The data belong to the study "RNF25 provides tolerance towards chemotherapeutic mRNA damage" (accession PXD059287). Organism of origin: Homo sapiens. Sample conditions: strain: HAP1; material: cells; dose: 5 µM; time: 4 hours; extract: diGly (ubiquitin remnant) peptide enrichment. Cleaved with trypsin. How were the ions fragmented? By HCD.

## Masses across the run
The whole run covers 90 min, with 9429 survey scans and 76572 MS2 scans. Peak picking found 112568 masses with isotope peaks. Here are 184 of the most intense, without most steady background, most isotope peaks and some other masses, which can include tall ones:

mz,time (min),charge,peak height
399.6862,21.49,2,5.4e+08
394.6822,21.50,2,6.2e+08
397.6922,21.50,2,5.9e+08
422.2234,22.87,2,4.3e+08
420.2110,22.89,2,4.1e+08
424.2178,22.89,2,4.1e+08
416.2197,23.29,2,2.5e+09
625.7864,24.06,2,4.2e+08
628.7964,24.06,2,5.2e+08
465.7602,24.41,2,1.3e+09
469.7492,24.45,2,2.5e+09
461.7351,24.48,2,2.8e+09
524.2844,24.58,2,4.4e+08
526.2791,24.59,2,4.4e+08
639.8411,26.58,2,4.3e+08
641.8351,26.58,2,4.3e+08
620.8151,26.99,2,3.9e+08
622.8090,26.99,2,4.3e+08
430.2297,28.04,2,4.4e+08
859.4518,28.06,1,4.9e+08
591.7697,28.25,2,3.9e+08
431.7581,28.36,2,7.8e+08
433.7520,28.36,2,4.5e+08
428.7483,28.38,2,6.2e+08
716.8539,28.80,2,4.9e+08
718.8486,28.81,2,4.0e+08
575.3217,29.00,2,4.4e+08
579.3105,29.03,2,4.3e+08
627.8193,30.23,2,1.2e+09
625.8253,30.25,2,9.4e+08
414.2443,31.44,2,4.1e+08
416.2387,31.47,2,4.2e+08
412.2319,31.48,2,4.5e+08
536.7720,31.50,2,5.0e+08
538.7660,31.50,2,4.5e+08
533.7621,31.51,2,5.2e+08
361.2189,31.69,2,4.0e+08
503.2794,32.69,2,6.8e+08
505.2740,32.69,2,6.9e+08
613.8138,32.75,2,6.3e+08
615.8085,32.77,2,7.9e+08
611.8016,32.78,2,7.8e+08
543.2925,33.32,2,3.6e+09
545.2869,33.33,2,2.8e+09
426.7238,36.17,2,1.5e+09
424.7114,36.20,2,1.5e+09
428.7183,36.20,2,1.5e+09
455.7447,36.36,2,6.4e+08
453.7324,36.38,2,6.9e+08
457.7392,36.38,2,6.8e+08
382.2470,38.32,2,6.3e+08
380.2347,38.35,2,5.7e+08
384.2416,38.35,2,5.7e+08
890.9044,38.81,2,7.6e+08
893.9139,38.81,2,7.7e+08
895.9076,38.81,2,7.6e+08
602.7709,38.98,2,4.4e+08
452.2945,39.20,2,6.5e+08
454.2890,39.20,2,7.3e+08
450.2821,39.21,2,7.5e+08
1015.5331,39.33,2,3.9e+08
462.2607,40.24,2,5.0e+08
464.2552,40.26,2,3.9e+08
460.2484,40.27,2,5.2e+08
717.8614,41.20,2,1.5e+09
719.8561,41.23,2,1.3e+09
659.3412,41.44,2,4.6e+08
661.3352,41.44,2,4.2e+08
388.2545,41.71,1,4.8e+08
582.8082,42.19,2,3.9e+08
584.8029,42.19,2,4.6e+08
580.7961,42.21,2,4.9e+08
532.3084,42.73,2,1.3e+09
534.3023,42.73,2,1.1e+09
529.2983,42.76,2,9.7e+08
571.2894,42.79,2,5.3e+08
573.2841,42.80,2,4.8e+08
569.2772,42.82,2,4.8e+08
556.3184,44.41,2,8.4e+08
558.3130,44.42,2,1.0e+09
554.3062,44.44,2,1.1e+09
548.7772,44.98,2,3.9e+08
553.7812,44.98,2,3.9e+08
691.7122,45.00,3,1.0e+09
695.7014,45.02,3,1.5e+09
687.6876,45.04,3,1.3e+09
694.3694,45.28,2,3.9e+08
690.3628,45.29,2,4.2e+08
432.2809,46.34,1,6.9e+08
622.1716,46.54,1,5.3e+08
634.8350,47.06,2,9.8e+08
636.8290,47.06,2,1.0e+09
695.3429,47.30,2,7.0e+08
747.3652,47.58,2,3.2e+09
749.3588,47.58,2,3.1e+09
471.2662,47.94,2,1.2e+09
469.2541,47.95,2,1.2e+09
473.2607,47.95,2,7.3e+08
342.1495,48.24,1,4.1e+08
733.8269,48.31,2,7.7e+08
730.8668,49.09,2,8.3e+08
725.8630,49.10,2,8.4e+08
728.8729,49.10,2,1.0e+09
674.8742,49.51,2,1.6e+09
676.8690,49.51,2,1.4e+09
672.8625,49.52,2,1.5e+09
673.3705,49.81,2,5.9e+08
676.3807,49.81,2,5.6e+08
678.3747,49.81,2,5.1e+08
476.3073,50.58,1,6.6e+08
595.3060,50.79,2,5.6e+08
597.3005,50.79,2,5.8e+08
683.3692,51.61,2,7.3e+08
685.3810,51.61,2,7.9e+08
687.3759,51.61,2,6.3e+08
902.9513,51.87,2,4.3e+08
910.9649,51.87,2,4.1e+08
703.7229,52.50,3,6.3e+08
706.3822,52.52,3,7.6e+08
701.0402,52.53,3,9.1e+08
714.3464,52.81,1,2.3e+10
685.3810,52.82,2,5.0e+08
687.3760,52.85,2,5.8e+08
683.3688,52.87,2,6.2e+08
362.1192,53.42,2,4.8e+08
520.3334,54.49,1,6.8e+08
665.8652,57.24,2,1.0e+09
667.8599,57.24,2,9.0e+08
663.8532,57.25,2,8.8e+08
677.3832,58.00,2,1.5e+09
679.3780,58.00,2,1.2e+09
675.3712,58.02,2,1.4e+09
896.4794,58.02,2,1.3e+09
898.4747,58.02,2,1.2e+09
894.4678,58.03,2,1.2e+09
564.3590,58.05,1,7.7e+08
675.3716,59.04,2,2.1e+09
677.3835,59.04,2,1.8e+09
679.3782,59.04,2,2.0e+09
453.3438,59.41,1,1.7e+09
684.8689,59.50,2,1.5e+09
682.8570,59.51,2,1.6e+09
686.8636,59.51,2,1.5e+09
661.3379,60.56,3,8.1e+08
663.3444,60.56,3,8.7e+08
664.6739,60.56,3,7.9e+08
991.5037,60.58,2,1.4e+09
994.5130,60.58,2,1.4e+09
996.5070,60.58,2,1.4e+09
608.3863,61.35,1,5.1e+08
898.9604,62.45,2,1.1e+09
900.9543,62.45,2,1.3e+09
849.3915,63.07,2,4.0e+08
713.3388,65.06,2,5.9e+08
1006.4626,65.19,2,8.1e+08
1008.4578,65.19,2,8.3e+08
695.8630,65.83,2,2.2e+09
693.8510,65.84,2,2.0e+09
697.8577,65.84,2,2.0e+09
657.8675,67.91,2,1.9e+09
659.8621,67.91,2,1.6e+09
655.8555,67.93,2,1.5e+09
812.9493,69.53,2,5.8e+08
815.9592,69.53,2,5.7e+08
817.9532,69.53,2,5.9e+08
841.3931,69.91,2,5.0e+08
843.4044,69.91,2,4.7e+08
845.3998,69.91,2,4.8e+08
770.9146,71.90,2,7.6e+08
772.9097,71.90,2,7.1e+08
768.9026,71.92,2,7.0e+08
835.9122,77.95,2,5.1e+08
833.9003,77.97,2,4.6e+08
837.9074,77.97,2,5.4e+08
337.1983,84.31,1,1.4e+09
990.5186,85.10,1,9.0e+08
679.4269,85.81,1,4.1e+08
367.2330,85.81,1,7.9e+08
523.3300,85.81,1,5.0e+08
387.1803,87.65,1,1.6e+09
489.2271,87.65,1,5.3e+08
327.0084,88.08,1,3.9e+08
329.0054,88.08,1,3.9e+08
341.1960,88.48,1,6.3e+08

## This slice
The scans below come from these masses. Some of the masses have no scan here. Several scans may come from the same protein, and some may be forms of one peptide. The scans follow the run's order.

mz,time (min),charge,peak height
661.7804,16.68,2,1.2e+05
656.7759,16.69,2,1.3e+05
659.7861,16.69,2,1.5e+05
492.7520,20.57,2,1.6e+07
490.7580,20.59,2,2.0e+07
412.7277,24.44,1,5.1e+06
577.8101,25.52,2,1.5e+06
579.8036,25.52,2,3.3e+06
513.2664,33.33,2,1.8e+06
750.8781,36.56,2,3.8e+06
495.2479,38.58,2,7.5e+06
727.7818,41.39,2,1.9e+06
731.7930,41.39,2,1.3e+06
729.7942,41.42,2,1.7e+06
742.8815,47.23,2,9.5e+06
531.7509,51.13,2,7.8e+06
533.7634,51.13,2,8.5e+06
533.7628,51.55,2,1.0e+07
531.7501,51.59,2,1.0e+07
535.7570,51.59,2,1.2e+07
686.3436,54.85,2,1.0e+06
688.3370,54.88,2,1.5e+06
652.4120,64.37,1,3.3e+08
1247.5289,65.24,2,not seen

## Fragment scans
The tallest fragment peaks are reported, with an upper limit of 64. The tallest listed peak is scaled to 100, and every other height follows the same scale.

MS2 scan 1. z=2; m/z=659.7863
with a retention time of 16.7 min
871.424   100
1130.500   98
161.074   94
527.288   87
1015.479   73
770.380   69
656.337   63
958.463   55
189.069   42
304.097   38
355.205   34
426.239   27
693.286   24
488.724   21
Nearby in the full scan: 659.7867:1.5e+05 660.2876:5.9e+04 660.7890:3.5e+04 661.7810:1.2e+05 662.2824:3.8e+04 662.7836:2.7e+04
Labelled peaks:
m/z 355.21: y3+
m/z 426.24: y4+
m/z 527.29: y5+
m/z 656.34: y6+
m/z 770.38: y7+
m/z 871.42: y8+
m/z 958.46: y9+
m/z 1015.48: y10+
m/z 1130.50: y11+
m/z 189.07: b2+
m/z 304.10: b3+
m/z 161.07: a2+
Best hit: GMDGSTNETASSR[Label:13C(6)] 0.99

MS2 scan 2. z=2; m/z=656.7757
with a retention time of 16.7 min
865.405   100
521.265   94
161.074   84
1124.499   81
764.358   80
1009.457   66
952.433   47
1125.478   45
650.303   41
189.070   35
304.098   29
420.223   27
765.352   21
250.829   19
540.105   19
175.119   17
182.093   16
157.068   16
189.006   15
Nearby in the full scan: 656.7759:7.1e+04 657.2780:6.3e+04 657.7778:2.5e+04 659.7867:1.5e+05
Compared with scan 1, the neutral mass is about 6.02 Da lighter. Recurring here: scan 1's b2+ and b3+. Shifted by that mass: that scan's y4+ to 420.22, y5+ to 521.27, y6+ to 650.30, y7+ to 764.36, y8+ to 865.41.
Labelled peaks:
m/z 175.12: y1+
m/z 420.22: y4+
m/z 521.27: y5+
m/z 650.30: y6+
m/z 764.36: y7+
m/z 865.41: y8+
m/z 952.43: y9+
m/z 1009.46: y10+
m/z 1124.50: y11+
m/z 189.07: b2+
m/z 304.10: b3+
m/z 161.07: a2+
Best hit: GMDGSTNETASSR 0.99

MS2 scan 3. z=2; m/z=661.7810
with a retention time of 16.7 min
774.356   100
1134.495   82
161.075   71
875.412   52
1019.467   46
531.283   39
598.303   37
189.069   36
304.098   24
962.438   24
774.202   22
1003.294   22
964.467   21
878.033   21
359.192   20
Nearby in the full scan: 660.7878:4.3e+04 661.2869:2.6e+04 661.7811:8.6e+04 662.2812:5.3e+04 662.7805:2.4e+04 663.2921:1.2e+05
Compared with scan 2, this peptide measures about 10.01 Da heavier. Recurring here: scan 2's b2+ and b3+. Shifted by that mass: scan 2's y5+ to 531.28, y7+ to 774.36, y8+ to 875.41, y9+ to 962.44, y10+ to 1019.47.
Labelled peaks:
m/z 359.19: y3+
m/z 531.28: y5+
m/z 774.36: y7+
m/z 875.41: y8+
m/z 962.44: y9+
m/z 1019.47: y10+
m/z 1134.50: y11+
m/z 189.07: b2+
m/z 304.10: b3+
m/z 161.08: a2+
Best hit: GMDGSTNETASSR[Label:13C(6)15N(4)] 0.99

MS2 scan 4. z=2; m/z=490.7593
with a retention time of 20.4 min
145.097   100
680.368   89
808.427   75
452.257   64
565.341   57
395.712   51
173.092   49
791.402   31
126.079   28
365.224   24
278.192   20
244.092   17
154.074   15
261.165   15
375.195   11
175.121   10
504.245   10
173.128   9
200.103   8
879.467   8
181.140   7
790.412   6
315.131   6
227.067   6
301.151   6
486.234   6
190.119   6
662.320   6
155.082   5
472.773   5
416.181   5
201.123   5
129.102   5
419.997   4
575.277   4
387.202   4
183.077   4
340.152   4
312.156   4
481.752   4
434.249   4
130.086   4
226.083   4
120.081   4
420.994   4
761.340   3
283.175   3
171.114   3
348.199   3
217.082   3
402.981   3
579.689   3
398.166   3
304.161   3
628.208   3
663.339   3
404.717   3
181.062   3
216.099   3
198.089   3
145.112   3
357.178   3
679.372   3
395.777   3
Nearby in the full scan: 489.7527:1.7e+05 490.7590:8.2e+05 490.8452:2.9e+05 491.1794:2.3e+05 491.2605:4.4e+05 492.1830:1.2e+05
Labelled peaks:
m/z 181.14: y1+
m/z 278.19: y2+
m/z 365.22: y3+
m/z 452.26: y4+
m/z 565.34: y5+
m/z 283.18: y5++
m/z 680.37: y6+
m/z 808.43: y7+
m/z 404.72: y7++
m/z 879.47: y8+
m/z 173.09: b2+
m/z 301.15: b3+
m/z 416.18: b4+
m/z 261.17: y2-NH3+
m/z 348.20: y3-NH3+
m/z 434.25: y4-H2O+
m/z 663.34: y6-NH3+
m/z 790.41: y7-H2O+
m/z 791.40: y7-NH3+
m/z 395.71: y7-H2O++
m/z 155.08: b2-H2O+
m/z 398.17: b4-H2O+
m/z 145.10: a2+
m/z 481.75: prec-H2O++
m/z 173.13: int. LS-CO
m/z 200.10: int. AQ
m/z 201.12: int. LS
m/z 216.10: int. QD-CO
m/z 244.09: int. QD
m/z 315.13: int. AQD
m/z 357.18: int. QDL
Best hit: TAQDLSSPR[Label:13C(6)] 0.99

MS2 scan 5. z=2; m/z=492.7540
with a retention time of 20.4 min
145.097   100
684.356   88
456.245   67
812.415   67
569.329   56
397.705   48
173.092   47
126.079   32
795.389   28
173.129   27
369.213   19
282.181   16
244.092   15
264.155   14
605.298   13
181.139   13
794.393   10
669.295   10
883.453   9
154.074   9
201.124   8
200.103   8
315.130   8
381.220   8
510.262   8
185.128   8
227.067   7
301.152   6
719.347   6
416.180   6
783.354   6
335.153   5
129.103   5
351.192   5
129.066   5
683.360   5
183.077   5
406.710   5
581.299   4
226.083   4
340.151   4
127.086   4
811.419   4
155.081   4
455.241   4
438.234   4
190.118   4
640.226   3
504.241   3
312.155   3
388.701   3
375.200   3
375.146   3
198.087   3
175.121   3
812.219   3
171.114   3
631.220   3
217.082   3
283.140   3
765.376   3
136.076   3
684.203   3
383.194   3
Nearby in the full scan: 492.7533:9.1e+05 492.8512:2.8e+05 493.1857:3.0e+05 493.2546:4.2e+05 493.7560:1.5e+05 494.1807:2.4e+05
Compared with scan 4, this peptide measures about 3.99 Da heavier. The peaks in common include that scan's b2+, b3+ and b4+. Moved by the same mass: scan 4's y1+ to 185.13, y2+ to 282.18, y3+ to 369.21, y4+ to 456.25, y5+ to 569.33.
Labelled peaks:
m/z 185.13: y1+
m/z 282.18: y2+
m/z 369.21: y3+
m/z 456.25: y4+
m/z 569.33: y5+
m/z 684.36: y6+
m/z 812.42: y7+
m/z 406.71: y7++
m/z 883.45: y8+
m/z 173.09: b2+
m/z 301.15: b3+
m/z 416.18: b4+
m/z 438.23: y4-H2O+
m/z 795.39: y7-NH3+
m/z 397.71: y7-H2O++
m/z 155.08: b2-H2O+
m/z 283.14: b3-H2O+
m/z 783.35: b8-NH3+
m/z 145.10: a2+
m/z 173.13: int. LS-CO
m/z 200.10: int. AQ
m/z 201.12: int. LS
m/z 244.09: int. QD
m/z 315.13: int. AQD
Best hit: TAQDLSSPR[Label:13C(6)15N(4)] 0.99

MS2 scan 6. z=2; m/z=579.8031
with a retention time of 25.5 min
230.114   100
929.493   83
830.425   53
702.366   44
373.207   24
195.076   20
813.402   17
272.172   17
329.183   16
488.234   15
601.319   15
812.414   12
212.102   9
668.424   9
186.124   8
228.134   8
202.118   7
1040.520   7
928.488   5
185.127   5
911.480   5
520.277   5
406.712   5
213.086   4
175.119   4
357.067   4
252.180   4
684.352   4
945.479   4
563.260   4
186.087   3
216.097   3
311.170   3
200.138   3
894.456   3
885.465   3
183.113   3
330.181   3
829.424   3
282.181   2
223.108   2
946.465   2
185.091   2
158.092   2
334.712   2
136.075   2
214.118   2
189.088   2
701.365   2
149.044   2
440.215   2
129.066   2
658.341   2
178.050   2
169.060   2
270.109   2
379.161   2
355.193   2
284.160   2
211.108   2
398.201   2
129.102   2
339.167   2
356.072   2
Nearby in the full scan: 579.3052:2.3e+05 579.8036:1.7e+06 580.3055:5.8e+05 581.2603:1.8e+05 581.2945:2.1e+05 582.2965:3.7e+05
Labelled peaks:
m/z 185.13: y1+
m/z 373.21: y3+
m/z 488.23: y4+
m/z 601.32: y5+
m/z 702.37: y6+
m/z 830.43: y7+
m/z 929.49: y8+
m/z 230.11: b2+
m/z 329.18: b3+
m/z 355.19: y3-H2O+
m/z 684.35: y6-H2O+
m/z 812.41: y7-H2O+
m/z 813.40: y7-NH3+
m/z 406.71: y7-H2O++
m/z 911.48: y8-H2O+
m/z 1040.52: y9-NH3+
m/z 520.28: y9-H2O++
m/z 212.10: b2-H2O+
m/z 213.09: b2-NH3+
m/z 311.17: b3-H2O+
m/z 440.22: b4-NH3+
m/z 202.12: a2+
m/z 189.09: int. TS
m/z 200.14: int. QV-CO
m/z 228.13: int. QV
Best hit: TQVQTIDTSR[Label:13C(6)15N(4)] 0.99

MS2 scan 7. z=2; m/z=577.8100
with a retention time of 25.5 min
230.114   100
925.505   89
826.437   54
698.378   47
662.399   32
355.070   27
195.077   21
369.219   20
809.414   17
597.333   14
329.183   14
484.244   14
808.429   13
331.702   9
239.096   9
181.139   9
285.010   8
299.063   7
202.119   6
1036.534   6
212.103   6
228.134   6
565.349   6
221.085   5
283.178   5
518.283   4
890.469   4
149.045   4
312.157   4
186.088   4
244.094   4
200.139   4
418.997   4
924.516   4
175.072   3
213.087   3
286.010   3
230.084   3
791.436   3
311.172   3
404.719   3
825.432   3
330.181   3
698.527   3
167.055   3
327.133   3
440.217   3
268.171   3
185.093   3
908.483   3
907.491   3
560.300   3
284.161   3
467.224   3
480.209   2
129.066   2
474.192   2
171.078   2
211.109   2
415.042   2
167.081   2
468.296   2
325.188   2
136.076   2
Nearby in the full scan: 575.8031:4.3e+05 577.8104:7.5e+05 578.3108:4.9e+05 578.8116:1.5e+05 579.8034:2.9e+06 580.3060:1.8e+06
Relative to scan 6, this peptide measures about 3.99 Da lighter. Recurring here: that scan's b2+ and b3+. Shifted by that mass: that scan's y1+ to 181.14, y3+ to 369.22, y4+ to 484.24, y5+ to 597.33, y6+ to 698.38.
Labelled peaks:
m/z 181.14: y1+
m/z 268.17: y2+
m/z 369.22: y3+
m/z 484.24: y4+
m/z 597.33: y5+
m/z 698.38: y6+
m/z 826.44: y7+
m/z 925.51: y8+
m/z 230.11: b2+
m/z 329.18: b3+
m/z 467.22: y4-NH3+
m/z 808.43: y7-H2O+
m/z 809.41: y7-NH3+
m/z 404.72: y7-H2O++
m/z 907.49: y8-H2O+
m/z 908.48: y8-NH3+
m/z 1036.53: y9-NH3+
m/z 518.28: y9-H2O++
m/z 212.10: b2-H2O+
m/z 213.09: b2-NH3+
m/z 311.17: b3-H2O+
m/z 312.16: b3-NH3+
m/z 440.22: b4-NH3+
m/z 202.12: a2+
m/z 200.14: int. QV-CO
m/z 228.13: int. QV
Best hit: TQVQTIDTSR[Label:13C(6)] 0.99

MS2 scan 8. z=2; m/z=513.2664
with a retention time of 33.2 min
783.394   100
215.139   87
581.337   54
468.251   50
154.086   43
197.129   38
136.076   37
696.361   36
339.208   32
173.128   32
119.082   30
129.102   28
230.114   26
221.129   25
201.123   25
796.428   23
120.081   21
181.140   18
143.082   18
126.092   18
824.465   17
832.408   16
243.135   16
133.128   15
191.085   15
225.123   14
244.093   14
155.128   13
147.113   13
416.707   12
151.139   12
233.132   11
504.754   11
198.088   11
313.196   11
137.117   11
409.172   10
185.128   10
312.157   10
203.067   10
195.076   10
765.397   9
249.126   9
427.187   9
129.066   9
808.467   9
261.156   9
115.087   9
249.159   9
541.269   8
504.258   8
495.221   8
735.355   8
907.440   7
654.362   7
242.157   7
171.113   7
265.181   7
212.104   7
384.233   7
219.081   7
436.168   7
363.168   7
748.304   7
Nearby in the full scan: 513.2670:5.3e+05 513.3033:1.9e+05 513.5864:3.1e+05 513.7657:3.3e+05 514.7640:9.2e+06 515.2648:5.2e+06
Labelled peaks:
m/z 181.14: y1+
m/z 339.21: y3+
m/z 468.25: y4+
m/z 581.34: y5+
m/z 696.36: y6+
m/z 783.39: y7+
m/z 243.14: b2+
m/z 225.12: b2-H2O+
m/z 312.16: b3-H2O+
m/z 427.19: b4-H2O+
m/z 215.14: a2+
m/z 504.26: prec-H2O++
m/z 504.75: prec-NH3++
Best hit: ELSDLESAR[Label:13C(6)] 0.99

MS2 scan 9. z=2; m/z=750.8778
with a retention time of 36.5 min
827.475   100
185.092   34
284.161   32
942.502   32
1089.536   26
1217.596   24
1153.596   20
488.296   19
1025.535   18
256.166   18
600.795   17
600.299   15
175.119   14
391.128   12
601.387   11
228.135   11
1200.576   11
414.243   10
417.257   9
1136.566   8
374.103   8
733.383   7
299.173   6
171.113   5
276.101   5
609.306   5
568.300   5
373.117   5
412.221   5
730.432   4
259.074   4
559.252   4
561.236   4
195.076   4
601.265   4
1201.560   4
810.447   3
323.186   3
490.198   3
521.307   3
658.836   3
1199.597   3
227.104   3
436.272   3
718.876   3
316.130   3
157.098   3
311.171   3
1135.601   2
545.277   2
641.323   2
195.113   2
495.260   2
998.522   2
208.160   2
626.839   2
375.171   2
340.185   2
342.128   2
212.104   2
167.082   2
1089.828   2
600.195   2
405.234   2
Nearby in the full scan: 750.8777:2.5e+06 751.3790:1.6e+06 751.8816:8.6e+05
Labelled peaks:
m/z 175.12: y1+
m/z 417.26: y2+
m/z 488.30: y3+
m/z 827.48: y6+
m/z 414.24: y6++
m/z 942.50: y7+
m/z 1089.54: y8+
m/z 545.28: y8++
m/z 1217.60: y9+
m/z 609.31: y9++
m/z 658.84: y10++
m/z 185.09: b2+
m/z 284.16: b3+
m/z 412.22: b4+
m/z 559.25: b5+
m/z 810.45: y6-NH3+
m/z 405.23: y6-H2O++
m/z 1025.54: y8-CH4SO+
m/z 1153.60: y9-CH4SO+
m/z 1199.60: y9-H2O+
m/z 1200.58: y9-NH3+
m/z 600.30: y9-H2O++
m/z 600.80: y9-NH3++
m/z 626.84: y10-CH4SO++
m/z 167.08: b2-H2O+
m/z 495.26: b5-CH4SO+
m/z 157.10: a2+
m/z 256.17: a3+
m/z 718.88: prec-CH4SO++
m/z 171.11: int. AV
m/z 227.10: int. PE
m/z 228.14: int. VQ
m/z 276.10: int. QM[Oxidation]
m/z 299.17: int. AVQ
m/z 340.19: int. PEL
m/z 342.13: int. DPE
m/z 375.17: int. VQM[Oxidation]
m/z 391.13: int. QM[Oxidation]D
m/z 490.20: int. VQM[Oxidation]D
Best hit: [Acetyl]-AAVQM[Oxidation]DPELAK[GG]R 0.99

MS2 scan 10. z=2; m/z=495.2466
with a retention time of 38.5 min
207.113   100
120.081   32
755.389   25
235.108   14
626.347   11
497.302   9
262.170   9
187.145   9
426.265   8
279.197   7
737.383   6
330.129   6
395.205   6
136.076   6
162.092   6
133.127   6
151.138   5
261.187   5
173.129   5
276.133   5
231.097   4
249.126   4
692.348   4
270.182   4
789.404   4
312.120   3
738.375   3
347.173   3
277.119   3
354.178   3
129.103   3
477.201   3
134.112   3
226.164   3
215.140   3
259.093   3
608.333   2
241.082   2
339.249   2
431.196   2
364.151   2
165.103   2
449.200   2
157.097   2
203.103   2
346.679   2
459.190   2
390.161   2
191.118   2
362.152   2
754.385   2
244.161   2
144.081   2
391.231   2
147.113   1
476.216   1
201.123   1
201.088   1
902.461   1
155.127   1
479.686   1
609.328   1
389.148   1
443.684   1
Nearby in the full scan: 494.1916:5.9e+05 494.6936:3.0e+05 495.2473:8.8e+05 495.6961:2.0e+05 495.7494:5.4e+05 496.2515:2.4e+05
Labelled peaks:
m/z 151.14: y1+
m/z 279.20: y2+
m/z 426.27: y3+
m/z 497.30: y4+
m/z 626.35: y5+
m/z 755.39: y6+
m/z 902.46: y7+
m/z 235.11: b2+
m/z 364.15: b3+
m/z 133.13: y1-H2O+
m/z 134.11: y1-NH3+
m/z 261.19: y2-H2O+
m/z 262.17: y2-NH3+
m/z 608.33: y5-H2O+
m/z 737.38: y6-H2O+
m/z 207.11: a2+
m/z 201.09: int. EA
m/z 231.10: int. EE-CO
m/z 241.08: int. EE-H2O
m/z 249.13: int. FE-CO
m/z 259.09: int. EE
m/z 276.13: int. FQ
m/z 277.12: int. FE
m/z 312.12: int. EEA-H2O
m/z 330.13: int. EEA
m/z 347.17: int. AFQ
m/z 476.22: int. EAFQ
m/z 477.20: int. FEEA
m/z 120.08: immonium F
Best hit: SFEEAFQK[Label:2H(4)] 0.99

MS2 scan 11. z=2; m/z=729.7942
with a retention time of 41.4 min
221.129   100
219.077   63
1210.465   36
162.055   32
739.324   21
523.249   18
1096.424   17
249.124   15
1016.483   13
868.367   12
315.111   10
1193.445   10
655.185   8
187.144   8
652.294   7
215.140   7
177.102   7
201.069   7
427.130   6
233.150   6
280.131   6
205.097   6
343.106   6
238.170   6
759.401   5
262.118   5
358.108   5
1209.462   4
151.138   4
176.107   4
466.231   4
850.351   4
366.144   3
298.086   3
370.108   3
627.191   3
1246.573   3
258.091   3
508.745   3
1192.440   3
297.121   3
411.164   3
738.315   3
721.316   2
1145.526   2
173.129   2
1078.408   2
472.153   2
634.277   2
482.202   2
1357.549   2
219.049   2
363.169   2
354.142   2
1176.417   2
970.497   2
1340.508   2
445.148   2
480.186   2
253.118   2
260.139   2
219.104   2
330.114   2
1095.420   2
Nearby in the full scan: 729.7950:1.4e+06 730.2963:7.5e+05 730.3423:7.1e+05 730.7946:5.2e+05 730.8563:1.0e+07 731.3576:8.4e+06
Labelled peaks:
m/z 151.14: y1+
m/z 238.17: y2+
m/z 466.23: y3+
m/z 523.25: y4+
m/z 652.29: y5+
m/z 739.32: y6+
m/z 868.37: y7+
m/z 1096.42: y8+
m/z 1210.47: y9+
m/z 249.12: b2+
m/z 363.17: b3+
m/z 634.28: y5-H2O+
m/z 721.32: y6-H2O+
m/z 850.35: y7-H2O+
m/z 1078.41: y8-H2O+
m/z 1193.45: y9-NH3+
m/z 1340.51: y10-NH3+
m/z 221.13: a2+
m/z 262.12: int. FN
m/z 315.11: int. NC[+125.0477]-CO
m/z 330.11: int. C[+125.0477]E-CO
m/z 343.11: int. NC[+125.0477]
m/z 358.11: int. C[+125.0477]E
m/z 472.15: int. NC[+125.0477]E
Best hit: TFNC[+125.0477]ESEGC[+125.0477]SK[+4.0251] 0.90

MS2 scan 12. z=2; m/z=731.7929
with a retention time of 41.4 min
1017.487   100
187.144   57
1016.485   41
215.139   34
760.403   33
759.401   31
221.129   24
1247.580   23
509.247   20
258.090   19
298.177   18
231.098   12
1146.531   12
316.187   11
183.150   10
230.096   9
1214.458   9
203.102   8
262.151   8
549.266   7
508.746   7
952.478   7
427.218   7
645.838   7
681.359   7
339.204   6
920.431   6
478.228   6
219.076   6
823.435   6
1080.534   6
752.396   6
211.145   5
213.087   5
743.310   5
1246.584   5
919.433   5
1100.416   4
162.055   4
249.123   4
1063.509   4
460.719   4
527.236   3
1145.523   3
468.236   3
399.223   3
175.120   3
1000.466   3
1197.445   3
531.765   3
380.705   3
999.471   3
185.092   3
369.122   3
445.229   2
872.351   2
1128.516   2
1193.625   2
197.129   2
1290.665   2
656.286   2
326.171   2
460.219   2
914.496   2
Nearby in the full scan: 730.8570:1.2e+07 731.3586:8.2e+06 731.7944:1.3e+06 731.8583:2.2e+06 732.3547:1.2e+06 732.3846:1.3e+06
Against scan 11, the neutral mass is about 4.00 Da heavier. Recurring here: that scan's b2+. Shifted by that mass: scan 11's y4+ to 527.24, y5+ to 656.29, y6+ to 743.31, y7+ to 872.35, y8+ to 1100.42.
Labelled peaks:
m/z 527.24: y4+
m/z 656.29: y5+
m/z 743.31: y6+
m/z 872.35: y7+
m/z 1100.42: y8+
m/z 1214.46: y9+
m/z 249.12: b2+
m/z 1197.45: y9-NH3+
m/z 221.13: a2+
Best hit: TFNC[+125.0477]ESEGC[+125.0477]SK[+8.0142] 0.80 or none of these 0.20

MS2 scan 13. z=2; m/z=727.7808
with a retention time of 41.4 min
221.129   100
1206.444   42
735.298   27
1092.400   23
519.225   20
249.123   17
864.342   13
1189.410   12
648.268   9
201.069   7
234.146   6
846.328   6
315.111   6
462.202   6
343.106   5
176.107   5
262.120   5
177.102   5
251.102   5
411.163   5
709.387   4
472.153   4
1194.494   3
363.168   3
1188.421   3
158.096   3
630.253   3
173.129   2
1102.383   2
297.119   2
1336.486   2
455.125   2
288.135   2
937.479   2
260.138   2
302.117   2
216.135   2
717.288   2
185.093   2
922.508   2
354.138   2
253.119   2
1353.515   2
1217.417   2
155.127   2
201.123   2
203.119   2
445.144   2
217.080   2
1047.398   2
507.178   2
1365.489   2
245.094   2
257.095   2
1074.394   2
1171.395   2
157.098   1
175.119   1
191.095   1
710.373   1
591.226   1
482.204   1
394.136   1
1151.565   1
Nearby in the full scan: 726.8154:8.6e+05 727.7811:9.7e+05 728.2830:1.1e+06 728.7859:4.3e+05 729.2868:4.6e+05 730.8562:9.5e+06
Compared with scan 11, this peptide measures about 4.03 Da lighter. Shared peaks include scan 11's b2+ and b3+. Moved by the same mass: that scan's y2+ to 234.15, y3+ to 462.20, y4+ to 519.23, y5+ to 648.27, y6+ to 735.30.
Labelled peaks:
m/z 234.15: y2+
m/z 462.20: y3+
m/z 519.23: y4+
m/z 648.27: y5+
m/z 735.30: y6+
m/z 864.34: y7+
m/z 1092.40: y8+
m/z 1206.44: y9+
m/z 1353.52: y10+
m/z 249.12: b2+
m/z 363.17: b3+
m/z 591.23: b4+
m/z 216.14: y2-H2O+
m/z 630.25: y5-H2O+
m/z 717.29: y6-H2O+
m/z 846.33: y7-H2O+
m/z 1074.39: y8-H2O+
m/z 1188.42: y9-H2O+
m/z 1189.41: y9-NH3+
m/z 1336.49: y10-NH3+
m/z 221.13: a2+
m/z 217.08: int. ES
m/z 262.12: int. FN
m/z 315.11: int. NC[+125.0477]-CO
m/z 343.11: int. NC[+125.0477]
m/z 472.15: int. NC[+125.0477]E
Best hit: TFNC[+125.0477]ESEGC[+125.0477]SK 0.90

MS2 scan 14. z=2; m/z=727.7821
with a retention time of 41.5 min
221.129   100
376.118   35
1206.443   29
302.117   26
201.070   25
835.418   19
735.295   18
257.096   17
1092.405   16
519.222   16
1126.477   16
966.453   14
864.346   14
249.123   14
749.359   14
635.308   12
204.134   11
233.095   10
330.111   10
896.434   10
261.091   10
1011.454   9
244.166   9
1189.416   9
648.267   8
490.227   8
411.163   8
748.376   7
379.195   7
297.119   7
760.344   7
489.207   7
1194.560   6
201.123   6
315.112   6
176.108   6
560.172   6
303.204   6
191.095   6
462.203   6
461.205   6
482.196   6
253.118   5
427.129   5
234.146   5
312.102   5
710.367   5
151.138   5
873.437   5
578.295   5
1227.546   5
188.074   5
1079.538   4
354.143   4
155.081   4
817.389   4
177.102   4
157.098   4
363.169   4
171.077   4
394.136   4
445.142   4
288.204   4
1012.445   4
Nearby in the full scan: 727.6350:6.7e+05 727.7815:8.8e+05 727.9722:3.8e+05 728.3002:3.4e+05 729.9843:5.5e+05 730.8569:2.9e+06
Same precursor as scan 13 and at about the same time. The peaks in common include that scan's y2+, y3+, y4+, y5+, y6+, y7+, y8+ and y9+.
Labelled peaks:
m/z 234.15: y2+
m/z 462.20: y3+
m/z 519.22: y4+
m/z 648.27: y5+
m/z 735.30: y6+
m/z 864.35: y7+
m/z 1092.41: y8+
m/z 1206.44: y9+
m/z 249.12: b2+
m/z 363.17: b3+
m/z 1189.42: y9-NH3+
m/z 221.13: a2+
m/z 427.13: int. C[+125.0477]ES-H2O
m/z 445.14: int. C[+125.0477]ES
Best hit: TFNC[+125.0477]ESEGC[+125.0477]SK 0.90

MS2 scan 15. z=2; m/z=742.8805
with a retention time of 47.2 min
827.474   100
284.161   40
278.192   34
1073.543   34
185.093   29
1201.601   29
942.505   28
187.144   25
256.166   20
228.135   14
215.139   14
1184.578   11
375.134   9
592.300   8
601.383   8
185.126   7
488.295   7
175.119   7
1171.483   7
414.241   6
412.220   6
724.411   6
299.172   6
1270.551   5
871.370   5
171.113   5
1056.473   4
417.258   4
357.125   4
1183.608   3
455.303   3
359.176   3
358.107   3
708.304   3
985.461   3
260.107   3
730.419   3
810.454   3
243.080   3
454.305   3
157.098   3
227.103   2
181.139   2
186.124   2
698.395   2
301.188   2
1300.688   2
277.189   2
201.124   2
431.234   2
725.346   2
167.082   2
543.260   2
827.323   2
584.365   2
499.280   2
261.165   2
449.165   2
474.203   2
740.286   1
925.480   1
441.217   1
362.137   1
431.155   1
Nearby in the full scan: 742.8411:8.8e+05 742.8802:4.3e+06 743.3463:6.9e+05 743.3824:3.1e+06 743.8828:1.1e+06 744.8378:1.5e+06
Relative to scan 9, this peptide measures about 15.99 Da lighter. Recurring here: that scan's b3+, b4+, y1+, y2+, y3+, y6+, y6++ and y7+. Moved by the same mass: that scan's b5+ to 543.26, y8+ to 1073.54, y9+ to 1201.60.
Labelled peaks:
m/z 175.12: y1+
m/z 417.26: y2+
m/z 488.30: y3+
m/z 601.38: y4+
m/z 730.42: y5+
m/z 827.47: y6+
m/z 414.24: y6++
m/z 942.51: y7+
m/z 1073.54: y8+
m/z 1201.60: y9+
m/z 185.09: b2+
m/z 284.16: b3+
m/z 412.22: b4+
m/z 543.26: b5+
m/z 810.45: y6-NH3+
m/z 925.48: y7-NH3+
m/z 1184.58: y9-NH3+
m/z 592.30: y9-H2O++
m/z 167.08: b2-H2O+
m/z 157.10: a2+
m/z 256.17: a3+
m/z 171.11: int. AV
m/z 227.10: int. PE
m/z 228.14: int. VQ
m/z 260.11: int. QM
m/z 299.17: int. AVQ
m/z 359.18: int. VQM
m/z 375.13: int. QMD
m/z 474.20: int. VQMD
Best hit: [Acetyl]-AAVQMDPELAK[GG]R 0.99

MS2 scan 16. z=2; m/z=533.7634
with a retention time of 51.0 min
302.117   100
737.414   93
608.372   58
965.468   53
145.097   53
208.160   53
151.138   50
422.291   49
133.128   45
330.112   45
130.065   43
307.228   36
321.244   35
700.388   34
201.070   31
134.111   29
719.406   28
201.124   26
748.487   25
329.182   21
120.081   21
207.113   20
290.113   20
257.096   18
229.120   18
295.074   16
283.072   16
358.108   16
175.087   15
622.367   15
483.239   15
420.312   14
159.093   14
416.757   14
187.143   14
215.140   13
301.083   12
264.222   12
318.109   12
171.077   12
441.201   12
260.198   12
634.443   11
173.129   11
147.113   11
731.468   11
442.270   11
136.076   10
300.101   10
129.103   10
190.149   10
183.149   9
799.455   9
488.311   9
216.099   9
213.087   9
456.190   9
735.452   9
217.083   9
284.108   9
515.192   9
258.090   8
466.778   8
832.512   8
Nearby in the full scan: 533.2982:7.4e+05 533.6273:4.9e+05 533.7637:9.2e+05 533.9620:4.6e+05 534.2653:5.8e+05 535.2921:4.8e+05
Labelled peaks:
m/z 151.14: y1+
m/z 264.22: y2+
m/z 321.24: y3+
m/z 422.29: y4+
m/z 608.37: y5+
m/z 737.41: y6+
m/z 965.47: y7+
m/z 483.24: y7++
m/z 330.11: b2+
m/z 133.13: y1-H2O+
m/z 134.11: y1-NH3+
m/z 719.41: y6-H2O+
m/z 302.12: a2+
m/z 358.11: int. C[+125.0477]E
m/z 159.09: immonium W
Best hit: TC[+125.0477]EWTGLK[+4.0251] 0.90

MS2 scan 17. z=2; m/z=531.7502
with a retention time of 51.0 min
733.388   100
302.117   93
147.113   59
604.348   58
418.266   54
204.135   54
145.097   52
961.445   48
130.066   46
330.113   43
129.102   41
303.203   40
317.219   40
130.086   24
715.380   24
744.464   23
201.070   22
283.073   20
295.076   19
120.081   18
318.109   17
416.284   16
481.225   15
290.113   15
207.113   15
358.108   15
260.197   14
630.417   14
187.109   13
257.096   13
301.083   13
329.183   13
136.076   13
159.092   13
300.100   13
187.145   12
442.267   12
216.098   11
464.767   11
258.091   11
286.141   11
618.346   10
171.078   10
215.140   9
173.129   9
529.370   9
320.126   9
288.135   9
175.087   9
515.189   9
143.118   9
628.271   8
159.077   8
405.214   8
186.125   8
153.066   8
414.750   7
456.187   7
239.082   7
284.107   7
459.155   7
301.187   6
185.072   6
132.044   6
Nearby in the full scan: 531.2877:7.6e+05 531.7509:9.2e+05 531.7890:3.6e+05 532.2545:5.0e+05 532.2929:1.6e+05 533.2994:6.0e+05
Against scan 16, this peptide measures about 4.03 Da lighter. Recurring here: that scan's b2+. Moved by the same mass: that scan's y1+ to 147.11, y2+ to 260.20, y3+ to 317.22, y4+ to 418.27, y5+ to 604.35.
Labelled peaks:
m/z 147.11: y1+
m/z 260.20: y2+
m/z 317.22: y3+
m/z 418.27: y4+
m/z 604.35: y5+
m/z 733.39: y6+
m/z 961.45: y7+
m/z 481.23: y7++
m/z 330.11: b2+
m/z 459.16: b3+
m/z 129.10: y1-H2O+
m/z 130.09: y1-NH3+
m/z 715.38: y6-H2O+
m/z 302.12: a2+
m/z 159.08: int. TG
m/z 288.14: int. WT
m/z 358.11: int. C[+125.0477]E
m/z 159.09: immonium W
Best hit: TC[+125.0477]EWTGLK 0.90

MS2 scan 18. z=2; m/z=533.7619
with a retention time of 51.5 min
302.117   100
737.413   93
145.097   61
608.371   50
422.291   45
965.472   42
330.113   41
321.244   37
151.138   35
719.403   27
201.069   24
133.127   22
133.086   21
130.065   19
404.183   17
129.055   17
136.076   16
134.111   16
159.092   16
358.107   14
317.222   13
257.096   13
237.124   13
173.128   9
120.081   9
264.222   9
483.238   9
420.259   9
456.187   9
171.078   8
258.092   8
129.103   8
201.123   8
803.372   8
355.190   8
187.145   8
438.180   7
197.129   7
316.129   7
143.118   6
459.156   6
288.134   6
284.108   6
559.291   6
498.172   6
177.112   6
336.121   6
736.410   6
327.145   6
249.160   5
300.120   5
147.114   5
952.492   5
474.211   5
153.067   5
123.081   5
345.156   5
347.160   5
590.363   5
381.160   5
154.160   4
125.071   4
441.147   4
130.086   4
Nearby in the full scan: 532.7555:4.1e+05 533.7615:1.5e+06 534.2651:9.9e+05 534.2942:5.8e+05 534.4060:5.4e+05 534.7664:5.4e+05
Same precursor as scan 16 and at about the same time. Recurring here: that scan's y1+, y2+, y3+, y4+, y5+, y6+, y7+ and y7++.
Labelled peaks:
m/z 151.14: y1+
m/z 264.22: y2+
m/z 321.24: y3+
m/z 422.29: y4+
m/z 608.37: y5+
m/z 737.41: y6+
m/z 965.47: y7+
m/z 483.24: y7++
m/z 330.11: b2+
m/z 459.16: b3+
m/z 133.13: y1-H2O+
m/z 134.11: y1-NH3+
m/z 590.36: y5-H2O+
m/z 719.40: y6-H2O+
m/z 441.15: b3-H2O+
m/z 302.12: a2+
m/z 288.13: int. WT
m/z 316.13: int. EW
m/z 327.15: int. WTG-H2O
m/z 345.16: int. WTG
m/z 358.11: int. C[+125.0477]E
m/z 159.09: immonium W
Best hit: TC[+125.0477]EWTGLK[+4.0251] 0.90

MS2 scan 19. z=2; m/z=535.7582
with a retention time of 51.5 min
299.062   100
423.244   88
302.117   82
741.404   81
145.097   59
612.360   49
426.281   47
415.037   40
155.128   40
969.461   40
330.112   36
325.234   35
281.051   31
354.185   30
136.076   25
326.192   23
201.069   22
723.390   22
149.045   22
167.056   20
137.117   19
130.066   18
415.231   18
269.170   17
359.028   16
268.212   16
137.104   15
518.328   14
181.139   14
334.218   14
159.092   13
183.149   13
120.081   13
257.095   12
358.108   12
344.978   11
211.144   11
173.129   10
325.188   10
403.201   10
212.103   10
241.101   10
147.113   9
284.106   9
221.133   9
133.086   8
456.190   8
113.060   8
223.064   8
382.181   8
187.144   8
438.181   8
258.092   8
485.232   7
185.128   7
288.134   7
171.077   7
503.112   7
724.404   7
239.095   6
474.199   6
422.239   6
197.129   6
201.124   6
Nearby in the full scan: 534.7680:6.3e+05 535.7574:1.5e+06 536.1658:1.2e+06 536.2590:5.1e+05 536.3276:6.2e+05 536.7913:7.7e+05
Relative to scan 17, this peptide measures about 8.02 Da heavier. Shared peaks include that scan's b2+. Shifted by that mass: scan 17's y1+ to 155.13, y2+ to 268.21, y3+ to 325.23, y4+ to 426.28, y5+ to 612.36.
Labelled peaks:
m/z 155.13: y1+
m/z 268.21: y2+
m/z 325.23: y3+
m/z 426.28: y4+
m/z 612.36: y5+
m/z 741.40: y6+
m/z 969.46: y7+
m/z 485.23: y7++
m/z 330.11: b2+
m/z 137.12: y1-H2O+
m/z 723.39: y6-H2O+
m/z 302.12: a2+
m/z 474.20: int. EWTG
m/z 159.09: immonium W
Best hit: TC[+125.0477]EWTGLK[+8.0142] 0.90

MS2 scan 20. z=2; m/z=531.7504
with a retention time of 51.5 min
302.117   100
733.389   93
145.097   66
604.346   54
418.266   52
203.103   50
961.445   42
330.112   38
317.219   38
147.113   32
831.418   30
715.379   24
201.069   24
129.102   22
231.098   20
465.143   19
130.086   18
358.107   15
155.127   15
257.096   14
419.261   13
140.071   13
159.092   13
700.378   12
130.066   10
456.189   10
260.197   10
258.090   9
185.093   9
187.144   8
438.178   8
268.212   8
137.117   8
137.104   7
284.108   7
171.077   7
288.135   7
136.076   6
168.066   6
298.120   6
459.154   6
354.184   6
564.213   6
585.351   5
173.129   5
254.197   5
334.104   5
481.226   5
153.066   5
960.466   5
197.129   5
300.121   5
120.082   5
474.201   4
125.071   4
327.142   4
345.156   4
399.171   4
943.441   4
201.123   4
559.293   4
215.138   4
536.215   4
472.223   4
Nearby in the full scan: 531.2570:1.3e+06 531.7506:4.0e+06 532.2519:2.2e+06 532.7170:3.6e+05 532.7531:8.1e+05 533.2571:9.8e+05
The same precursor as scan 17 and at about the same time. The peaks in common include that scan's y1+, y2+, y3+, y4+, y5+, y6+, y7+ and y7++.
Labelled peaks:
m/z 147.11: y1+
m/z 260.20: y2+
m/z 317.22: y3+
m/z 418.27: y4+
m/z 604.35: y5+
m/z 733.39: y6+
m/z 961.45: y7+
m/z 481.23: y7++
m/z 330.11: b2+
m/z 459.15: b3+
m/z 129.10: y1-H2O+
m/z 130.09: y1-NH3+
m/z 201.12: y4-NH3++
m/z 715.38: y6-H2O+
m/z 943.44: y7-H2O+
m/z 472.22: y7-H2O++
m/z 302.12: a2+
m/z 288.14: int. WT
m/z 345.16: int. WTG
m/z 358.11: int. C[+125.0477]E
m/z 474.20: int. EWTG
m/z 159.09: immonium W
Best hit: TC[+125.0477]EWTGLK 0.90

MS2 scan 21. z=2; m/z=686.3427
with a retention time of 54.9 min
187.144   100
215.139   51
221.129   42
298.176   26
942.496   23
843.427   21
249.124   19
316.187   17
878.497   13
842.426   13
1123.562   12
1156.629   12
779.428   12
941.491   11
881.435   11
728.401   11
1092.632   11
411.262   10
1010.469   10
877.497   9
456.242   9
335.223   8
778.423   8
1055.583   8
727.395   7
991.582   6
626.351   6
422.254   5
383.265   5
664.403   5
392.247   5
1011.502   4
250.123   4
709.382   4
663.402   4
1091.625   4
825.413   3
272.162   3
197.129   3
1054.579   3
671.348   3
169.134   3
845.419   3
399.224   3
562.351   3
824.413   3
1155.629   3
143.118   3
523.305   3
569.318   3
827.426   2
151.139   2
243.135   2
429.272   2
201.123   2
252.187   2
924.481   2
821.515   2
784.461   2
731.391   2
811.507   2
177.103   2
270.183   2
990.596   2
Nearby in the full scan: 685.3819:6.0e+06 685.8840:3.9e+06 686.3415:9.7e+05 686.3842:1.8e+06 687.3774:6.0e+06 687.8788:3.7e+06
Labelled peaks:
m/z 151.14: y1+
m/z 335.22: y3+
m/z 422.25: y4+
m/z 523.31: y5+
m/z 709.38: y6+
m/z 824.41: y7+
m/z 881.44: y8+
m/z 1010.47: y9+
m/z 1123.56: y10+
m/z 249.12: b2+
m/z 221.13: a2+
Best hit: TFLEGDWTSPSK[Label:2H(4)] 0.99

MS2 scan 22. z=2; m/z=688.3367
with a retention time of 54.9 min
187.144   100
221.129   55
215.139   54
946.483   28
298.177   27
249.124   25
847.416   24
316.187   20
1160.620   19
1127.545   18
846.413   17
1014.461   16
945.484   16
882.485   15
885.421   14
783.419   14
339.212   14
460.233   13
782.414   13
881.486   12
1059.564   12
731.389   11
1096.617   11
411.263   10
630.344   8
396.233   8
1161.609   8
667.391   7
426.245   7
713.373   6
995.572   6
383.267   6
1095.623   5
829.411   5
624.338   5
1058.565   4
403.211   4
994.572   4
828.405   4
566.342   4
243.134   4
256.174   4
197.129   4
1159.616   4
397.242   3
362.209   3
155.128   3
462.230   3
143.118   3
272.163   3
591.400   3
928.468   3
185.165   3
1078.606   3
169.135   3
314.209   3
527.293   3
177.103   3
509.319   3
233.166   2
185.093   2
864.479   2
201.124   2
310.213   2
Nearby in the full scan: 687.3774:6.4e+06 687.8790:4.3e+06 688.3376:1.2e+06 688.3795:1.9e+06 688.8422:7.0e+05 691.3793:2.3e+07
Relative to scan 21, the neutral mass is about 3.99 Da heavier. Recurring here: scan 21's b2+. Shifted by that mass: that scan's y1+ to 155.13, y3+ to 339.21, y4+ to 426.25, y5+ to 527.29, y6+ to 713.37.
Labelled peaks:
m/z 155.13: y1+
m/z 339.21: y3+
m/z 426.25: y4+
m/z 527.29: y5+
m/z 713.37: y6+
m/z 828.41: y7+
m/z 885.42: y8+
m/z 1014.46: y9+
m/z 1127.55: y10+
m/z 249.12: b2+
m/z 362.21: b3+
m/z 221.13: a2+
Best hit: TFLEGDWTSPSK[Label:13C(6)15N(2)] 0.99

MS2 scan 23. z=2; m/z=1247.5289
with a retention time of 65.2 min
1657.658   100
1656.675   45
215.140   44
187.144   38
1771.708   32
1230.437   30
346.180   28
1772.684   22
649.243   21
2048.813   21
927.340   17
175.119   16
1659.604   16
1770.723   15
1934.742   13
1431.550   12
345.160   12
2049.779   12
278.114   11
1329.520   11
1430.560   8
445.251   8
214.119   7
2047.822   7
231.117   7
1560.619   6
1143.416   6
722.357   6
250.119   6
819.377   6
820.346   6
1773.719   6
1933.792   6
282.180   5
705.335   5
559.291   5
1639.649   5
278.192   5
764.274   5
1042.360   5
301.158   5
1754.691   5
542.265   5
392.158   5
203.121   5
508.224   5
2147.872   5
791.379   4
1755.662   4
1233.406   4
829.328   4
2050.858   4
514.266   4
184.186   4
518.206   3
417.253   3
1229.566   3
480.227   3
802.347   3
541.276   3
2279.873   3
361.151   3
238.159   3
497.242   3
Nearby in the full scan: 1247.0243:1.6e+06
Labelled peaks:
m/z 175.12: y1+
m/z 518.21: y3+
m/z 649.24: y4+
m/z 764.27: y5+
m/z 927.34: y6+
m/z 1042.36: y7+
m/z 1143.42: y8+
m/z 1230.44: y9+
m/z 1329.52: y10+
m/z 1430.56: y11+
m/z 1656.68: y13+
m/z 1771.71: y14+
m/z 1934.74: y15+
m/z 2048.81: y16+
m/z 2147.87: y17+
m/z 215.14: b2+
m/z 346.18: b3+
m/z 445.25: b4+
m/z 559.29: b5+
m/z 722.36: b6+
m/z 1639.65: y13-NH3+
m/z 1754.69: y14-NH3+
m/z 541.28: b5-H2O+
m/z 542.27: b5-NH3+
m/z 705.34: b6-NH3+
m/z 819.38: b7-H2O+
m/z 820.35: b7-NH3+
m/z 187.14: a2+
m/z 417.25: a4+
m/z 203.12: int. MV-CO
m/z 214.12: int. VN
m/z 231.12: int. MV
m/z 250.12: int. NY-CO
m/z 278.11: int. NY
m/z 345.16: int. MVN
m/z 508.22: int. MVNY
Best hit: TIMVNYN[+0.9840]PETVSTDYDMC[+125.0477]DR at M+1 0.70 or TIMVNYNPETVSTDYDMC[+125.0477]DR at M+2 0.20

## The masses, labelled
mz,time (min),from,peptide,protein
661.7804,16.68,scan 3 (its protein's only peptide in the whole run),GMDGSTNETASSR[Label:13C(6)15N(4)],RRP15 (rests on one peptide)
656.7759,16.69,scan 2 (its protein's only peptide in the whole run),GMDGSTNETASSR,RRP15 (rests on one peptide)
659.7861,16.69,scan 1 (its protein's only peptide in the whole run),GMDGSTNETASSR[Label:13C(6)],RRP15 (rests on one peptide)
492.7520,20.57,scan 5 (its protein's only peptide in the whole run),TAQDLSSPR[Label:13C(6)15N(4)],DDX20 (rests on one peptide)
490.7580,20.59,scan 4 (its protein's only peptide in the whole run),TAQDLSSPR[Label:13C(6)],DDX20 (rests on one peptide)
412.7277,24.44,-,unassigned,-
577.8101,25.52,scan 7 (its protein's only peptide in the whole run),TQVQTIDTSR[Label:13C(6)],MYRIP (rests on one peptide)
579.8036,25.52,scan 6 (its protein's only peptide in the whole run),TQVQTIDTSR[Label:13C(6)15N(4)],MYRIP (rests on one peptide)
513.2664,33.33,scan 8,ELSDLESAR[Label:13C(6)],CAD
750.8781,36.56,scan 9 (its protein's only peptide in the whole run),[Acetyl]-AAVQM[Oxidation]DPELAK[GG]R,AAR2 (rests on one peptide)
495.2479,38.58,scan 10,SFEEAFQK[Label:2H(4)],CAD
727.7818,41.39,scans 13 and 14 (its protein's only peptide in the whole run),TFNC[+125.0477]ESEGC[+125.0477]SK,MTF1 (rests on one peptide)
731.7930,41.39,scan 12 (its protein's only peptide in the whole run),TFNC[+125.0477]ESEGC[+125.0477]SK[+8.0142] (uncertain),"MTF1, if the peptide is right (rests on one peptide)"
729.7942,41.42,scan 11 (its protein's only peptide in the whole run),TFNC[+125.0477]ESEGC[+125.0477]SK[+4.0251],MTF1 (rests on one peptide)
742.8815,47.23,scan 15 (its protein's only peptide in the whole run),[Acetyl]-AAVQMDPELAK[GG]R,AAR2 (rests on one peptide)
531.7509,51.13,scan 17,TC[+125.0477]EWTGLK,WDR82
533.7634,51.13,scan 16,TC[+125.0477]EWTGLK[+4.0251],WDR82
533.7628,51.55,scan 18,TC[+125.0477]EWTGLK[+4.0251],WDR82
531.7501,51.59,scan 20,TC[+125.0477]EWTGLK,WDR82
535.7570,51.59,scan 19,TC[+125.0477]EWTGLK[+8.0142],WDR82
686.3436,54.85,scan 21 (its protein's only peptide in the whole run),TFLEGDWTSPSK[Label:2H(4)],RBM15B (rests on one peptide)
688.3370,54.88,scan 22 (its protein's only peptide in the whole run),TFLEGDWTSPSK[Label:13C(6)15N(2)],RBM15B (rests on one peptide)
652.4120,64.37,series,"probably an ethoxylated polymer, in a series with steps of C2H4O",-
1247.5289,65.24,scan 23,TIMVNYN[+0.9840]PETVSTDYDMC[+125.0477]DR at M+1 (uncertain),CAD

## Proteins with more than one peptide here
- Scans 8, 10 and 23: 3 peptides of Multifunctional protein CAD (CAD, P27708). These scans cover residues 771-778, 969-988 and 1067-1075 of its 2225 residues.